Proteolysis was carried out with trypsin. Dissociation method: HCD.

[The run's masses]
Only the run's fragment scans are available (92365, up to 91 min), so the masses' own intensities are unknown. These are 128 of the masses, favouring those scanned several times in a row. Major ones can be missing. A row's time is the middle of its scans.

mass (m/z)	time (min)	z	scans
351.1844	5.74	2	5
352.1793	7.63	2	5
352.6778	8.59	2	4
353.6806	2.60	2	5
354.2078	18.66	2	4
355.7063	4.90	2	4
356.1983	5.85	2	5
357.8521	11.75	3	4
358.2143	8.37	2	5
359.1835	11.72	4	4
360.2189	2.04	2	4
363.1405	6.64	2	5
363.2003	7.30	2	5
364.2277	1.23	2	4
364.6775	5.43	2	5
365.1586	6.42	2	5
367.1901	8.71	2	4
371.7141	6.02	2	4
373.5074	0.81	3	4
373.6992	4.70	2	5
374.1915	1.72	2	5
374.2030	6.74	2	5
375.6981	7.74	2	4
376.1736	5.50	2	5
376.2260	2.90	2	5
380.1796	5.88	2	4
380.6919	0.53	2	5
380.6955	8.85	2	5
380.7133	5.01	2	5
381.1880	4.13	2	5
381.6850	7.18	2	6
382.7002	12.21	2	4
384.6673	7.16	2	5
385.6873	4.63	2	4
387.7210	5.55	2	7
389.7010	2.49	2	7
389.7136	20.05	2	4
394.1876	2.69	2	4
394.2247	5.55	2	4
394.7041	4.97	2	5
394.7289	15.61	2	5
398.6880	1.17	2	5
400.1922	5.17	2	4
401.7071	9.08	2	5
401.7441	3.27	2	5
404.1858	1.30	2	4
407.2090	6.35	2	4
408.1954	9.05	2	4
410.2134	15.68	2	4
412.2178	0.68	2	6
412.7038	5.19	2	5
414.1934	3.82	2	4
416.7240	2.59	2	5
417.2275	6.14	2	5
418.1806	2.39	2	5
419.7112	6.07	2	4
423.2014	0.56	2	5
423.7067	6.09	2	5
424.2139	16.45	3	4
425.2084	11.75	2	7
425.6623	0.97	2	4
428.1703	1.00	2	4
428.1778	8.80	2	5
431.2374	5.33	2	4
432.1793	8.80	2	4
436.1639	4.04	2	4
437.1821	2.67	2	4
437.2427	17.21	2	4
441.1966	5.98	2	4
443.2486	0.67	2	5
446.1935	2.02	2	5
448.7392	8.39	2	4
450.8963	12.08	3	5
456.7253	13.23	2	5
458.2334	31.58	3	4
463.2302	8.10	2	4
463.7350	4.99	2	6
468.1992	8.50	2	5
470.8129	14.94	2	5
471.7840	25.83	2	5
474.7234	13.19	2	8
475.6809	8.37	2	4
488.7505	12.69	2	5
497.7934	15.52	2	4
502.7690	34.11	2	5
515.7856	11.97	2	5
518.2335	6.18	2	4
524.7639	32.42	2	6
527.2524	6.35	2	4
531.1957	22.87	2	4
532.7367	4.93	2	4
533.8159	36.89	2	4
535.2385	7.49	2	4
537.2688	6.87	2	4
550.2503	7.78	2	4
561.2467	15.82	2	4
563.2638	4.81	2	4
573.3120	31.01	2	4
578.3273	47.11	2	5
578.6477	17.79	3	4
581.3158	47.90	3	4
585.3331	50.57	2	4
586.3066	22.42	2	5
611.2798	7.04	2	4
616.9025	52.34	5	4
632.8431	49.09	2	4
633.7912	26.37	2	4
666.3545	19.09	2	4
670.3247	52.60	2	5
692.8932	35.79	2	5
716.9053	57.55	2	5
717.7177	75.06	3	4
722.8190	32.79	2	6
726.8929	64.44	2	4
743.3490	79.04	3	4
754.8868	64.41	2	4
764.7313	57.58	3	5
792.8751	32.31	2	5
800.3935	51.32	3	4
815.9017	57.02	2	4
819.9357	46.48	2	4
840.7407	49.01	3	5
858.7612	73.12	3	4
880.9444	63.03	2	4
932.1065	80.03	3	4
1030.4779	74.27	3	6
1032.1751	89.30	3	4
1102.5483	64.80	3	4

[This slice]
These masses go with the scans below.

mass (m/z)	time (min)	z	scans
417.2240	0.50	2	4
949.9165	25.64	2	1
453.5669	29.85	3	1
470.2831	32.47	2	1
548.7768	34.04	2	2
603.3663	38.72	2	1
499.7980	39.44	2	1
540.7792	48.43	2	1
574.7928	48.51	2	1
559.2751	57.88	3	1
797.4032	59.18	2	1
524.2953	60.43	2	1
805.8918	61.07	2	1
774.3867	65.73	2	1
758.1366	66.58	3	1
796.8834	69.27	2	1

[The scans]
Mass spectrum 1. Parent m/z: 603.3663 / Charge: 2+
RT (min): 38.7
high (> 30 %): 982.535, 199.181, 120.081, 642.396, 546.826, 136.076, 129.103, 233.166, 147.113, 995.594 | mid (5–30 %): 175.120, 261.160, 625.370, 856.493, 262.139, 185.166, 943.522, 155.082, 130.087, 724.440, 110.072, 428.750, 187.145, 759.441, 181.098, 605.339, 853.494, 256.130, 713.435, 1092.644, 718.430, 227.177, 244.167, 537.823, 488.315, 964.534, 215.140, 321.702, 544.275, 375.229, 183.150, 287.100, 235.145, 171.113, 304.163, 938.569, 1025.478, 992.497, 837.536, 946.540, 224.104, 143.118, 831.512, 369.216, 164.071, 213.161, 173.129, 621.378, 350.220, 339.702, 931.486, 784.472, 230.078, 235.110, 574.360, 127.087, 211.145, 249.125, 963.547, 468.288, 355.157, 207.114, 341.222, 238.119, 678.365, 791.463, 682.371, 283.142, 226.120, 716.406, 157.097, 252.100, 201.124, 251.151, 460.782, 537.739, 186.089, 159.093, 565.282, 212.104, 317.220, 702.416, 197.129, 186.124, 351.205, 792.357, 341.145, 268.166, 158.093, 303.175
Assignments:
110.07 imm(H)
129.10 y1-H2O
130.09 y1-NH3
147.11 y1
183.15 a2
211.15 b2
238.12 internal-PGT-H2O
256.13 internal-PGT
262.14 y2
268.17 b3
341.22 a4
350.22 internal-IVH
351.21 b4-H2O
369.22 b4
375.23 y3
460.78 y8-H2O(2+)
488.32 y4
537.82 y10-H2O(2+)
546.83 y10(2+)
605.34 internal-PGTIVH
625.37 y5
718.43 b7
724.44 y6
831.51 b8
938.57 y8
995.59 y9
1092.64 y10
Proposed peptide: IPGTIVHLIDK (confident)
Likely co-fragmented peptide: IFSPGQSGIGLK [z=2] - b2 261.16, y3 317.22, y6 574.36, y7 702.42, y8 759.44, y9 856.49, y10 943.52

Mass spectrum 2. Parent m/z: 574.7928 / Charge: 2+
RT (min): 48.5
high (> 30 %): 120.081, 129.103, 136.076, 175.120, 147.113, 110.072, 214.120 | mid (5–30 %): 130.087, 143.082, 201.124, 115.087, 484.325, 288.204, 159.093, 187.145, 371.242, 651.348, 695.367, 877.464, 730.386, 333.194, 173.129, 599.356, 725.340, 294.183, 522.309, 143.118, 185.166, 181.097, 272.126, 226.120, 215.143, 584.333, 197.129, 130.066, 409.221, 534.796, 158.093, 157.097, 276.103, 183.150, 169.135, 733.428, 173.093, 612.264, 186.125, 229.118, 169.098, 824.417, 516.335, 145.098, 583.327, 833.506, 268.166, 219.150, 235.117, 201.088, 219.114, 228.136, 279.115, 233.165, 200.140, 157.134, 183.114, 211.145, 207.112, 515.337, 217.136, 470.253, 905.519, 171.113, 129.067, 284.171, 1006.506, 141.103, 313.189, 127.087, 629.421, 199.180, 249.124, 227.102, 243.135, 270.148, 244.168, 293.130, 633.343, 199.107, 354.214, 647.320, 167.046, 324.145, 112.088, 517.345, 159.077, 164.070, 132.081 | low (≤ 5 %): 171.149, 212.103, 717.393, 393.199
Assignments:
112.09 imm(R-NH3)
115.09 a2
120.08 imm(F)
143.08 b2
158.09 y1-NH3
175.12 y1
272.13 b3
354.21 y3-NH3
371.24 y3
484.33 y4
599.36 y5
877.46 y7
1006.51 y8
Proposed peptide: AAEFMDIPVR (confident)

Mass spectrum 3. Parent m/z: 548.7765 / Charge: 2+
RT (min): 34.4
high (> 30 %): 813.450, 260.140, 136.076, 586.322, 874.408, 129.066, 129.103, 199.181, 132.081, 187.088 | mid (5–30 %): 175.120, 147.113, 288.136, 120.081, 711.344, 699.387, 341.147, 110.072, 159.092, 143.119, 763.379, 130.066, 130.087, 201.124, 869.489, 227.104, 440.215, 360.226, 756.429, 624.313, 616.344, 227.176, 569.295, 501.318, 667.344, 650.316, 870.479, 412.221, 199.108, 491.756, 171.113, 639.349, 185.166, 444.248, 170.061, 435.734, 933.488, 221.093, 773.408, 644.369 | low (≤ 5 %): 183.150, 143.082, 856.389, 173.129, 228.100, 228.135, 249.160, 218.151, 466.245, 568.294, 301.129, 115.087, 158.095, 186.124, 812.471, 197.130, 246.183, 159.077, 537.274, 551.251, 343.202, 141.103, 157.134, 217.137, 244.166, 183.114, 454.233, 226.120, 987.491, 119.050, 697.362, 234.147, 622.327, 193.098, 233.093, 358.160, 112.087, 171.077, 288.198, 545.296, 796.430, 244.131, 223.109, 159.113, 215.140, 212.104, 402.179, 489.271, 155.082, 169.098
Assignments:
112.09 imm(R-NH3)
136.08 imm(Y)
158.10 y1-NH3
175.12 y1
193.10 a2
221.09 b2
501.32 y4
616.34 y5
699.39 y6-CH4SO
763.38 y6
812.47 y7-CH4SO
869.49 y8-CH4SO
933.49 y8
Proposed peptide: YGIM[Oxidation]DNLVR (probable)

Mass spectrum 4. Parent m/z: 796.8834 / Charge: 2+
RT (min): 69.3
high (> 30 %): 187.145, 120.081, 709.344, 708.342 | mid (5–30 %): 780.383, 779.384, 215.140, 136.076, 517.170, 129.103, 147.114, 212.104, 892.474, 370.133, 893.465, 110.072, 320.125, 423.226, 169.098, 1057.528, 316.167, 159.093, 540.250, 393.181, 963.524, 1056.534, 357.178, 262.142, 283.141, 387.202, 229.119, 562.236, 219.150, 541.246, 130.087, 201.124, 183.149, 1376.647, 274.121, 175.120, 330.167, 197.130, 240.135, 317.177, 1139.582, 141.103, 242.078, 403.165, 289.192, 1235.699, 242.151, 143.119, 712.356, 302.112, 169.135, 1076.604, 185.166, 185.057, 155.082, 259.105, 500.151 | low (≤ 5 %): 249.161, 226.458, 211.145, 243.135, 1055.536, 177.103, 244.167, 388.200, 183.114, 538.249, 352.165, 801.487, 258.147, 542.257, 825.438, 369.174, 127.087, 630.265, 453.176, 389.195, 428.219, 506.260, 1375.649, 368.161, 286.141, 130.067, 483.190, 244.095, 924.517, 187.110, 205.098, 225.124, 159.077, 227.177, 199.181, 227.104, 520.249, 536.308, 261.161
Assignments:
120.08 imm(F)
129.10 y1-H2O
130.09 y1-NH3
147.11 y1
185.06 b2
242.08 b3
258.15 y2-H2O
357.18 internal-INE
370.13 b4
423.23 y3
428.22 internal-AINE
453.18 b5-CH4SO
500.15 b5-NH3
517.17 b5
536.31 y4
630.27 b6
779.38 y6
892.47 y7
963.52 y8
1076.60 y9
Proposed peptide: SN[Ammonia-loss]GQM[Oxidation]LAINEIFEK (possible); alternatively SNGQ[Ammonia-loss]M[Oxidation]LAINEIFEK (unlikely)
The doubt is over which residue is modified.

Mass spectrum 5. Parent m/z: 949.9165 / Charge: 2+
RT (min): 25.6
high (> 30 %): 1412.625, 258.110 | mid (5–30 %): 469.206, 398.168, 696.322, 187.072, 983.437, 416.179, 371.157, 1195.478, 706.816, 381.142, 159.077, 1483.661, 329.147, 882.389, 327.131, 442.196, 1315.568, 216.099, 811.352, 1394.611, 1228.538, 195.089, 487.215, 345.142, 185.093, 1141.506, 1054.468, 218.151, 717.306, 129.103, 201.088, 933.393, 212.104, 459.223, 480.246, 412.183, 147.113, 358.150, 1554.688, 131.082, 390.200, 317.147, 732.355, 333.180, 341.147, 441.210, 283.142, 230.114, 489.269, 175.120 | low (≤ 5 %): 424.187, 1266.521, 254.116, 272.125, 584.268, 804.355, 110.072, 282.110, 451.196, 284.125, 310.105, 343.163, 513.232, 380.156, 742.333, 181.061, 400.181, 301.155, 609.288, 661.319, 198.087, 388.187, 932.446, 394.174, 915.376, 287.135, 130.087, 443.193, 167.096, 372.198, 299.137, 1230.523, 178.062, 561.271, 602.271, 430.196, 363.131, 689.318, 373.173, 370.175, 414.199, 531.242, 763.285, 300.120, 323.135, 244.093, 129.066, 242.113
Assignments:
129.07 internal-AG
129.10 y1-H2O
130.09 y1-NH3
131.08 a2
147.11 y1
159.08 b2
185.09 internal-PS
187.07 internal-GE
198.09 b3-H2O
201.09 internal-EA
216.10 b3
218.15 y2
254.12 internal-EAA-H2O
258.11 internal-AGE
272.13 internal-EAA
317.15 a4
327.13 b4-H2O
329.15 internal-AGEA
333.18 y3
343.16 internal-APSS
345.14 b4
388.19 a5
398.17 b5-H2O
416.18 b5
430.20 internal-PSSSA
459.22 a6
469.21 b6-H2O
480.25 y4
487.22 b6
531.24 internal-PSSSAT
584.27 b7
609.29 y5
696.32 y6
706.82 y14(2+)
742.33 y15(2+)
811.35 y7
882.39 y8
983.44 y9
1054.47 y10
1141.51 y11
1228.54 y12
1315.57 y13
1394.61 y14-H2O
1412.63 y14
1483.66 y15
1554.69 y16
Proposed peptide: SAGEAAPSSSATADSEFDAK (confident)

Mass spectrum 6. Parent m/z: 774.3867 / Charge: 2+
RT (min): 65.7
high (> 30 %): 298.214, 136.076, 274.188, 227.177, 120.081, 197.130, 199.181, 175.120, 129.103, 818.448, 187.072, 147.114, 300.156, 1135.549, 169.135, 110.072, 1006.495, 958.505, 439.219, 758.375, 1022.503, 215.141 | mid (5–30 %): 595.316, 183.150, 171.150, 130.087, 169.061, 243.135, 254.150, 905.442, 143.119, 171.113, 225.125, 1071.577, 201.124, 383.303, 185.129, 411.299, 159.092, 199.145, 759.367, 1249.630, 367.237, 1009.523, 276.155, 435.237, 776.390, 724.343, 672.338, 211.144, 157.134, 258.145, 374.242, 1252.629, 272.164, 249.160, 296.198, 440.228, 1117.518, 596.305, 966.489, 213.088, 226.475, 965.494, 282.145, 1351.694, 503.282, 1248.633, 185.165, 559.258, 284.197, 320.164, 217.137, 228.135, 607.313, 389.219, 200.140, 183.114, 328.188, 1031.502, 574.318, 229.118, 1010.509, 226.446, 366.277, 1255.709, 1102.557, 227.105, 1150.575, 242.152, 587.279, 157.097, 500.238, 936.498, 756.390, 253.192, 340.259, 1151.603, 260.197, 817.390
Assignments:
120.08 imm(F)
129.10 y1-H2O
130.09 y1-NH3
136.08 imm(Y)
147.11 y1
169.06 b2-H2O
187.07 b2
258.15 y2-H2O
272.16 a3
276.16 y2
282.15 b3-H2O
284.20 internal-GLL
300.16 b3
320.16 internal-YGV
439.22 y3
559.26 y9-H2O(2+)
595.32 y5
672.34 y11-H2O(2+)
758.38 y6
905.44 y7
1006.50 y8
1117.52 y9-H2O
1135.55 y9
1248.63 y10
1249.63 y10 13C
Proposed peptide: EGLLETFYGVYEK (confident)
Likely co-fragmented peptide: LLALLGM[Oxidation]PFAENIK [z=2] - b2 227.18, y2 260.20, b3 298.21, y3 374.24, b4 411.30, y4 503.28, y5 574.32, y7 818.45, y9 1022.50

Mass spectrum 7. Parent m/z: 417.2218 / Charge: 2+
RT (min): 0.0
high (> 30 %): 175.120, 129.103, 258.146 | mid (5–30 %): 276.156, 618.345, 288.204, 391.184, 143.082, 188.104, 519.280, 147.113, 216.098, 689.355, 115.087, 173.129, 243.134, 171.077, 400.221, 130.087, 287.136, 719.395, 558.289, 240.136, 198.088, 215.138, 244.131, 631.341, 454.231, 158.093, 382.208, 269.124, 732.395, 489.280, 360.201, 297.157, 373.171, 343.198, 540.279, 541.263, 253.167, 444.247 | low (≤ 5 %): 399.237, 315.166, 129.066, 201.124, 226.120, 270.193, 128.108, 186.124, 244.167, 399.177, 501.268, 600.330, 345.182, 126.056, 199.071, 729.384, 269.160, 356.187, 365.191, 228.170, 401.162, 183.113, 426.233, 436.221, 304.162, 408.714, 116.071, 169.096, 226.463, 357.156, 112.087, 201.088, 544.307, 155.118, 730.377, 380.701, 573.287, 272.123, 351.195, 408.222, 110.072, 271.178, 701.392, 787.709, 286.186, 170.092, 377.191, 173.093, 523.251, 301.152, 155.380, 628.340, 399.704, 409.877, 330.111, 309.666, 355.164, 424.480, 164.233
Assignments:
129.10 y1-H2O
130.09 y1-NH3
147.11 y1
188.10 a2
198.09 b2-H2O
199.07 b2-NH3
216.10 b2
258.15 y2-H2O
276.16 y2
297.16 b3-H2O
315.17 b3
343.20 internal-VKD
351.20 y6-H2O(2+)
360.20 y6(2+)
373.17 y3-H2O
391.18 y3
408.22 parent-H2O(2+)
426.23 b4-NH3
444.25 internal-TVKD
501.27 y4-H2O
519.28 y4
540.28 b5-H2O
541.26 b5-NH3
558.29 b5
618.35 y5
719.40 y6
Proposed peptide: NTVKDEK (probable)

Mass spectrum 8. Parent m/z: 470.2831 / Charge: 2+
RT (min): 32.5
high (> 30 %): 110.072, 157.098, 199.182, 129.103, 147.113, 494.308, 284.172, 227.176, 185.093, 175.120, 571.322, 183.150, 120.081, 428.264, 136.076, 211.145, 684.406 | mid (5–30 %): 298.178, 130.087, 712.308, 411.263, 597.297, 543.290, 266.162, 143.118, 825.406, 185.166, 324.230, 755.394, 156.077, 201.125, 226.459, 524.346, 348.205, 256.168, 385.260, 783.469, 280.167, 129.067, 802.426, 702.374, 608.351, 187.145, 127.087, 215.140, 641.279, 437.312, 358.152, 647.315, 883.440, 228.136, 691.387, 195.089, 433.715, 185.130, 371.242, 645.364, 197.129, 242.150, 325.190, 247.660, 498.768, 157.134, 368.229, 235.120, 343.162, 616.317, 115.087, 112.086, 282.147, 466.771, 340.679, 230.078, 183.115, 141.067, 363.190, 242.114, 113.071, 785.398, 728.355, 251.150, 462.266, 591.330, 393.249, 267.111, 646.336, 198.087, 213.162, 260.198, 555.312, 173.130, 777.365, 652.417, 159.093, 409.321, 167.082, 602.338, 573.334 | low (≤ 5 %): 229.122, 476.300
Assignments:
112.09 imm(R-NH3)
129.10 a2
157.10 b2
175.12 y1
256.17 b3
368.23 y3-NH3
385.26 y3
555.31 b6
571.32 y5
684.41 y6
783.47 y7
Proposed peptide: GVVLGEPIR (possible)
Likely co-fragmented peptide: SPLLLQM[Oxidation]NPIHK [z=3] - y1 147.11, b2 185.09, y2 284.17, b3 298.18, b4 411.26, y4 494.31, b5 524.35, y5 608.35, y6 755.39

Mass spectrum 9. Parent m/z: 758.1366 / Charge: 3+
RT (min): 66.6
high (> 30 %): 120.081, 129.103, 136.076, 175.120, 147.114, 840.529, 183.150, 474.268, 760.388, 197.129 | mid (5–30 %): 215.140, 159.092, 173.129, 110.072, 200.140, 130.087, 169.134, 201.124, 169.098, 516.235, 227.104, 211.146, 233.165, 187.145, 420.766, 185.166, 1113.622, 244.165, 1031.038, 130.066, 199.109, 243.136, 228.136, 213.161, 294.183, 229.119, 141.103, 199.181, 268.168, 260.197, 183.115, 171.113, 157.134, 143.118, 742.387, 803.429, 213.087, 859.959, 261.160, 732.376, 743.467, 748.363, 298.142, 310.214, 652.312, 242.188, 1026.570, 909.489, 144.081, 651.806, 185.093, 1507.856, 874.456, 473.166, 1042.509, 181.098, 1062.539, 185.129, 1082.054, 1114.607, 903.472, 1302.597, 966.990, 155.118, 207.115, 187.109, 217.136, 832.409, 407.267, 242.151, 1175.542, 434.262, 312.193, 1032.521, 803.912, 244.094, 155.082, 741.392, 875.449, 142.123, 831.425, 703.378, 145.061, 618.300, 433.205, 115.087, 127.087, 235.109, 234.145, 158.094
Assignments:
129.10 y1-H2O
130.09 y1-NH3
147.11 y1
169.13 a2
197.13 b2
234.15 y2
310.21 b3
420.77 y8(2+)
434.26 y4
743.47 y7
840.53 y8
1113.62 y11
Proposed peptide: VPITIIKPIALSGEPPVLSLSK (probable)

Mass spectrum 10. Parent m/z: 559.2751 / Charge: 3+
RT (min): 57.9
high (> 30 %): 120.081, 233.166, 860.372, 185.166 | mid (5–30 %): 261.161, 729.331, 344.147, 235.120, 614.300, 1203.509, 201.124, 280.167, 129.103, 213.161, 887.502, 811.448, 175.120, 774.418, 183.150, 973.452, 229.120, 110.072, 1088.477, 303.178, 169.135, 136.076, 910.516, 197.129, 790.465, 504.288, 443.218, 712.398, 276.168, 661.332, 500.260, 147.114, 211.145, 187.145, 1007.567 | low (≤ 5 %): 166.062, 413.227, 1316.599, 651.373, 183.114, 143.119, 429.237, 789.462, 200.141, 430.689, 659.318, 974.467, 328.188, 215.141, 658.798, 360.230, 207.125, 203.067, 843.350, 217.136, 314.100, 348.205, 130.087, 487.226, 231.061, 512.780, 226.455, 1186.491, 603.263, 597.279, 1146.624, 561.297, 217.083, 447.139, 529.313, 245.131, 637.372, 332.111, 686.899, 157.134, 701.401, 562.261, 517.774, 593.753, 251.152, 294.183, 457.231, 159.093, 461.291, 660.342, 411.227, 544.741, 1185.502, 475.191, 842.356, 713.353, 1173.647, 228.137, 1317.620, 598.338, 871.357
Assignments:
110.07 imm(H)
120.08 imm(F)
175.12 y1
185.17 internal-LV-CO
201.12 internal-LD-CO
203.07 internal-DD-CO
213.16 internal-LV
217.14 internal-IM-CO
229.12 internal-LD
231.06 internal-DD
233.17 a2
245.13 internal-IM
261.16 b2
276.17 y2
328.19 internal-VLD
344.15 internal-LDD
360.23 b3
413.23 y3
430.69 y7(2+)
443.22 internal-VLDD
457.23 internal-LDDI
475.19 internal-DDIM
500.26 y4
544.74 y9(2+)
597.28 y5-NH3
614.30 y5
658.80 y11(2+)
729.33 y6
842.36 y7-H2O
843.35 y7-NH3
860.37 y7
973.45 y8
1088.48 y9
1185.50 y10-H2O
1186.49 y10-NH3
1203.51 y10
1316.60 y11
Proposed peptide: FLVLDDIMDNSHTR (confident)

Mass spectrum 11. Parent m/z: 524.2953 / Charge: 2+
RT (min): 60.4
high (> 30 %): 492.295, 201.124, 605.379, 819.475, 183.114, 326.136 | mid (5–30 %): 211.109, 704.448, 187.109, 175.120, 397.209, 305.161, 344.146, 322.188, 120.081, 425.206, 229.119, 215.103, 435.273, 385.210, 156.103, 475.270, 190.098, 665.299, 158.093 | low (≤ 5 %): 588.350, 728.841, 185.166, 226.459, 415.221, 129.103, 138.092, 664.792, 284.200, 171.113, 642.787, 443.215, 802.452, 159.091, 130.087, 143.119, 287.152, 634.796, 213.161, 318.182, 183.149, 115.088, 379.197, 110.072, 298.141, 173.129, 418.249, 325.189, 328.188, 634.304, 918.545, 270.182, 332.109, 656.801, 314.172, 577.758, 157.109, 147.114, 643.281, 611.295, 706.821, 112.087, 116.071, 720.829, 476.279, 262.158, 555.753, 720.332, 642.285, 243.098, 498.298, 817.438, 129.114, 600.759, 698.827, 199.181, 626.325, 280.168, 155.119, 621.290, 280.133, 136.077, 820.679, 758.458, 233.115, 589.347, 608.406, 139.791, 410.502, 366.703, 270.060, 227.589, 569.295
Assignments:
112.09 imm(R-NH3)
120.08 imm(F)
129.11 imm(R)
143.12 internal-IG-CO
157.11 y1-H2O
158.09 y1-NH3
171.11 internal-IG
175.12 y1
185.17 internal-VI-CO
187.11 internal-VD-CO
201.12 a2
211.11 b2-H2O
213.16 internal-VI
215.10 internal-VD
229.12 b2
270.18 internal-VIG
284.20 internal-IGI
305.16 y2-NH3
314.17 internal-VDV
318.18 internal-GIF
322.19 y2
326.14 b3-H2O
328.19 internal-DVI
344.15 b3
385.21 internal-DVIG
415.22 a4
418.25 y3-NH3
425.21 b4-H2O
435.27 y3
443.22 b4
475.27 y4-NH3
492.30 y4
588.35 y5-NH3
605.38 y5
704.45 y6
802.45 y7-NH3
819.48 y7
918.55 y8
Proposed peptide: EVDVIGIFR (confident)

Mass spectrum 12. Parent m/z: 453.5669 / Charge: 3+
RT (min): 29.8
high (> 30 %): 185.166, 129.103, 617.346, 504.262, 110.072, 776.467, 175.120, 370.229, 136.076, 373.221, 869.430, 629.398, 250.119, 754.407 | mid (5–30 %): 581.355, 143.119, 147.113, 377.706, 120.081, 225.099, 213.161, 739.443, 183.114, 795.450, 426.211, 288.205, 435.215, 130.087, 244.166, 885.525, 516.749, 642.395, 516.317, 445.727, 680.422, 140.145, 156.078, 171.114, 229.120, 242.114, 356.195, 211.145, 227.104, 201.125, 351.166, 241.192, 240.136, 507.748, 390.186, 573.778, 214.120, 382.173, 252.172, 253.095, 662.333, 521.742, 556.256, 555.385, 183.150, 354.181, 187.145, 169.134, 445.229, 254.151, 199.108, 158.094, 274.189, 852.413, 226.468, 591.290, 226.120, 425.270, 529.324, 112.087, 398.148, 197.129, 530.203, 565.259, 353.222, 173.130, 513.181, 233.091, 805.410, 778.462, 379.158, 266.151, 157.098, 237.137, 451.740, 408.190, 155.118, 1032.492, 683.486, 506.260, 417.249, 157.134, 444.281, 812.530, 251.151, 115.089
Assignments:
110.07 imm(H)
112.09 imm(R-NH3)
136.08 imm(Y)
158.09 y1-NH3
175.12 y1
185.17 a2
213.16 b2
356.20 y3-NH3
373.22 y3
377.71 y6(2+)
426.21 y7-H2O(2+)
435.22 y7(2+)
504.26 y4
507.75 y8-H2O(2+)
516.75 y8(2+)
530.20 internal-NYN[Deamidated]H
565.26 y9-NH3(2+)
573.78 y9(2+)
617.35 y5
754.41 y6
852.41 y7-NH3
869.43 y7
1032.49 y8
Proposed peptide: LVNYN[Deamidated]HIMPTR (confident)

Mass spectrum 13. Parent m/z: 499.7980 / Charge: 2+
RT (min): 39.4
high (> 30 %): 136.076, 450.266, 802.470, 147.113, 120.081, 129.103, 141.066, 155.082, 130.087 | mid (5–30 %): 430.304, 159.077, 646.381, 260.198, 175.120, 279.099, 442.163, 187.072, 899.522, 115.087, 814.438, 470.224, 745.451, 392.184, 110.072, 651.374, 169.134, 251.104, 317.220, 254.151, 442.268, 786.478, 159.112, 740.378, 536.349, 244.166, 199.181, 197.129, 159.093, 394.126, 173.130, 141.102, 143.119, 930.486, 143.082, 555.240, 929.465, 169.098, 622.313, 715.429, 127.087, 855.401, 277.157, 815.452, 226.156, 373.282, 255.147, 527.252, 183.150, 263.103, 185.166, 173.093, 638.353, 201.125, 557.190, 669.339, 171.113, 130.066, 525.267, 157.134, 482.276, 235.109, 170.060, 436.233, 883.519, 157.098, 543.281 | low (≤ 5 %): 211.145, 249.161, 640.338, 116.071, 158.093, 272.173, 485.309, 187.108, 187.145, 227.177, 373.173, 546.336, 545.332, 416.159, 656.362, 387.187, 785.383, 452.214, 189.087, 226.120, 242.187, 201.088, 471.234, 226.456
Assignments:
129.10 y1-H2O
130.09 y1-NH3
147.11 y1
169.13 a2
197.13 b2
226.16 a3
242.19 y2-H2O
254.15 b3
260.20 y2
317.22 y3
373.17 internal-GVTD
387.19 internal-TDIG
430.30 y4
450.27 y9(2+)
470.22 internal-PGVTD
545.33 y5
646.38 y6
745.45 y7
802.47 y8
899.52 y9
Proposed peptide: VPGVTDIGLK (possible); alternatively VPGVTDLGLK (unlikely)
Leucine and isoleucine cannot be told apart here.

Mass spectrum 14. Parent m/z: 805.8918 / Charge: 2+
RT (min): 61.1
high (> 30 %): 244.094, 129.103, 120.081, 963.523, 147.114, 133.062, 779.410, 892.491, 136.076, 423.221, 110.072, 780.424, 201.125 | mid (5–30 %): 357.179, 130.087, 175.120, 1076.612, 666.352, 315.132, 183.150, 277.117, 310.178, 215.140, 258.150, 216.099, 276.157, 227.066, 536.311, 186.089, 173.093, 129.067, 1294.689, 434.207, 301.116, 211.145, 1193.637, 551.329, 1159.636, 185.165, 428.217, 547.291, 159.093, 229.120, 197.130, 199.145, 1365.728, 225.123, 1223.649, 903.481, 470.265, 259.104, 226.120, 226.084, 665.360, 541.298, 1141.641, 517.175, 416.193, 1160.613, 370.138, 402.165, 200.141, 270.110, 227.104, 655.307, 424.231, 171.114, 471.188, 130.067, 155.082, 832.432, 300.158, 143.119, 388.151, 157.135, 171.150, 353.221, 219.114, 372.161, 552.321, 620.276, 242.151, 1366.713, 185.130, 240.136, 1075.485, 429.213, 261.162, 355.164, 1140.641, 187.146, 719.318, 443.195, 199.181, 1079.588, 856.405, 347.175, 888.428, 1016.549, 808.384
Assignments:
120.08 imm(F)
129.10 y1-H2O
130.09 y1-NH3
147.11 y1
258.15 y2-H2O
276.16 y2
301.12 internal-N[Deamidated]GQ
357.18 internal-INE
370.14 b4-H2O
388.15 b4
423.22 y3
428.22 internal-AINE
470.27 internal-INEI
471.19 b5-CH4SO
517.18 b5-H2O
536.31 y4
665.36 y5
719.32 b7
779.41 y6
892.49 y7
963.52 y8
1075.49 b10
1076.61 y9
1223.65 y10
Proposed peptide: SN[Deamidated]GQM[Oxidation]LAINEIFEK (probable)

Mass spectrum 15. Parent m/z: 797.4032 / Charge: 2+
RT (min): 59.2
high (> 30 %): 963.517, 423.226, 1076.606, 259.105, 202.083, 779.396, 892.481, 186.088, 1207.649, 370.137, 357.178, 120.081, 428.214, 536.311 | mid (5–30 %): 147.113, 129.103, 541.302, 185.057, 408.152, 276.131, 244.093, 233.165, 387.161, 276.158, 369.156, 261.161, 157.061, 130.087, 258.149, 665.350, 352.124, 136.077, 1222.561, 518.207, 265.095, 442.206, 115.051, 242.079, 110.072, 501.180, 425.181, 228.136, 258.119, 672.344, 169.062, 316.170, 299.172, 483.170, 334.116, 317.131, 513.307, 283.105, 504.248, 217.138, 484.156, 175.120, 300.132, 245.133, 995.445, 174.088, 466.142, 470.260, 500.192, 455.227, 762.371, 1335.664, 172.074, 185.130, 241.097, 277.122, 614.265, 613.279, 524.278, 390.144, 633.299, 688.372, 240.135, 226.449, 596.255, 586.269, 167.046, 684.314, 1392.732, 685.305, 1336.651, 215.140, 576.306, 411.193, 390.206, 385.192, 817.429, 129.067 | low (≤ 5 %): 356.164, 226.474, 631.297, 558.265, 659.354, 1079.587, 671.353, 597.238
Compared with scan 14, the neutral mass is about 16.98 Da lighter. Recurring here: that scan's y2, y3, y4, y5, y6, y7, y8 and y9.
Assignments:
120.08 imm(F)
129.10 y1-H2O
130.09 y1-NH3
147.11 y1
172.07 internal-NG
174.09 a2
185.06 b2-NH3
185.13 internal-LA
186.09 internal-GQ
202.08 b2
217.14 internal-ML-CO
228.14 internal-IN
233.17 internal-IF-CO
241.10 b3-H2O
242.08 b3-NH3
244.09 internal-NE
245.13 internal-ML
258.15 y2-H2O
259.11 b3
261.16 internal-IF
276.16 y2
299.17 internal-AIN
300.13 internal-NGQ
316.17 internal-MLA
317.13 internal-GQM
357.18 internal-INE
369.16 b4-H2O
370.14 b4-NH3
387.16 b4
390.21 internal-EIF
423.23 y3
428.21 internal-AINE
470.26 internal-INEI
500.19 b5-H2O
501.18 b5-NH3
504.25 internal-NEIF
518.21 b5
536.31 y4
613.28 b6-H2O
614.27 b6-NH3
631.30 b6
659.35 y11-H2O(2+)
665.35 y5
684.31 b7-H2O
685.31 b7-NH3
762.37 y6-NH3
779.40 y6
892.48 y7
963.52 y8
1076.61 y9
1207.65 y10
1392.73 y12
Proposed peptide: SNGQMLAINEIFEK (confident)

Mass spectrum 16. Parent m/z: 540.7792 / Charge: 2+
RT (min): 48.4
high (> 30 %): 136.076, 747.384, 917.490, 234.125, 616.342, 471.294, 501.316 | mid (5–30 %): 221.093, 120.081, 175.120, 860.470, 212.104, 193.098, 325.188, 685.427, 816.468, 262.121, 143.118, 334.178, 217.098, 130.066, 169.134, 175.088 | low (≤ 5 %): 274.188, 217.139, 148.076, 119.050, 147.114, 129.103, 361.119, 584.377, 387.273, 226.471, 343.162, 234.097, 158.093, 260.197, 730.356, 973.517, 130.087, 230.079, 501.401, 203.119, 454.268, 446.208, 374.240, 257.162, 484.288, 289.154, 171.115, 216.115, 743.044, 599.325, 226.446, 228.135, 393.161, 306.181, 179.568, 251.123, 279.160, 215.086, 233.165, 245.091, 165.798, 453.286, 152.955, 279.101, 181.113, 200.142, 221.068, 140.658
Compared with scan 3, the neutral mass is about 15.99 Da lighter. Recurring here: that scan's b2, y1, y4 and y5. Moved by the same mass: that scan's y6 to 747.38, y8 to 917.49.
Assignments:
136.08 imm(Y)
143.12 internal-GI-CO
158.09 y1-NH3
171.12 internal-GI
175.12 y1
193.10 a2
200.14 internal-NL-CO
221.09 b2
228.14 internal-NL
230.08 internal-DN
257.16 y2-NH3
274.19 y2
306.18 a3
334.18 b3
343.16 internal-DNL
361.12 internal-MDN
387.27 y3
484.29 y4-NH3
501.32 y4
616.34 y5
730.36 y6-NH3
747.38 y6
860.47 y7
917.49 y8
Proposed peptide: YGIMDNLVR (confident)
Likely co-fragmented peptide: NFMTLPNIK [z=2] - y1 147.11, y2 260.20, b2 262.12, y3 374.24, b3 393.16, y4 471.29, y5 584.38, y6 685.43, y7 816.47

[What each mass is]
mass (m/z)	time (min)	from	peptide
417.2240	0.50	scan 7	NTVKDEK
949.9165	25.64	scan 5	SAGEAAPSSSATADSEFDAK
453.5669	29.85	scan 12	LVNYN[Deamidated]HIMPTR
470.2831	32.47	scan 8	GVVLGEPIR (uncertain)
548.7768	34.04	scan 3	YGIM[Oxidation]DNLVR
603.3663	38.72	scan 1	IPGTIVHLIDK
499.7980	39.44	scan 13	VPGVTDIGLK (I or L uncertain)
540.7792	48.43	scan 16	YGIMDNLVR
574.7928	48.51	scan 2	AAEFMDIPVR
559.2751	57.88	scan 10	FLVLDDIMDNSHTR
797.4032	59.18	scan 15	SNGQMLAINEIFEK
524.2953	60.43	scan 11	EVDVIGIFR
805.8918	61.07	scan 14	SN[Deamidated]GQM[Oxidation]LAINEIFEK
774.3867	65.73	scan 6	EGLLETFYGVYEK
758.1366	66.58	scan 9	VPITIIKPIALSGEPPVLSLSK
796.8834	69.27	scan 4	SN[Ammonia-loss]GQM[Oxidation]LAINEIFEK (only a guess)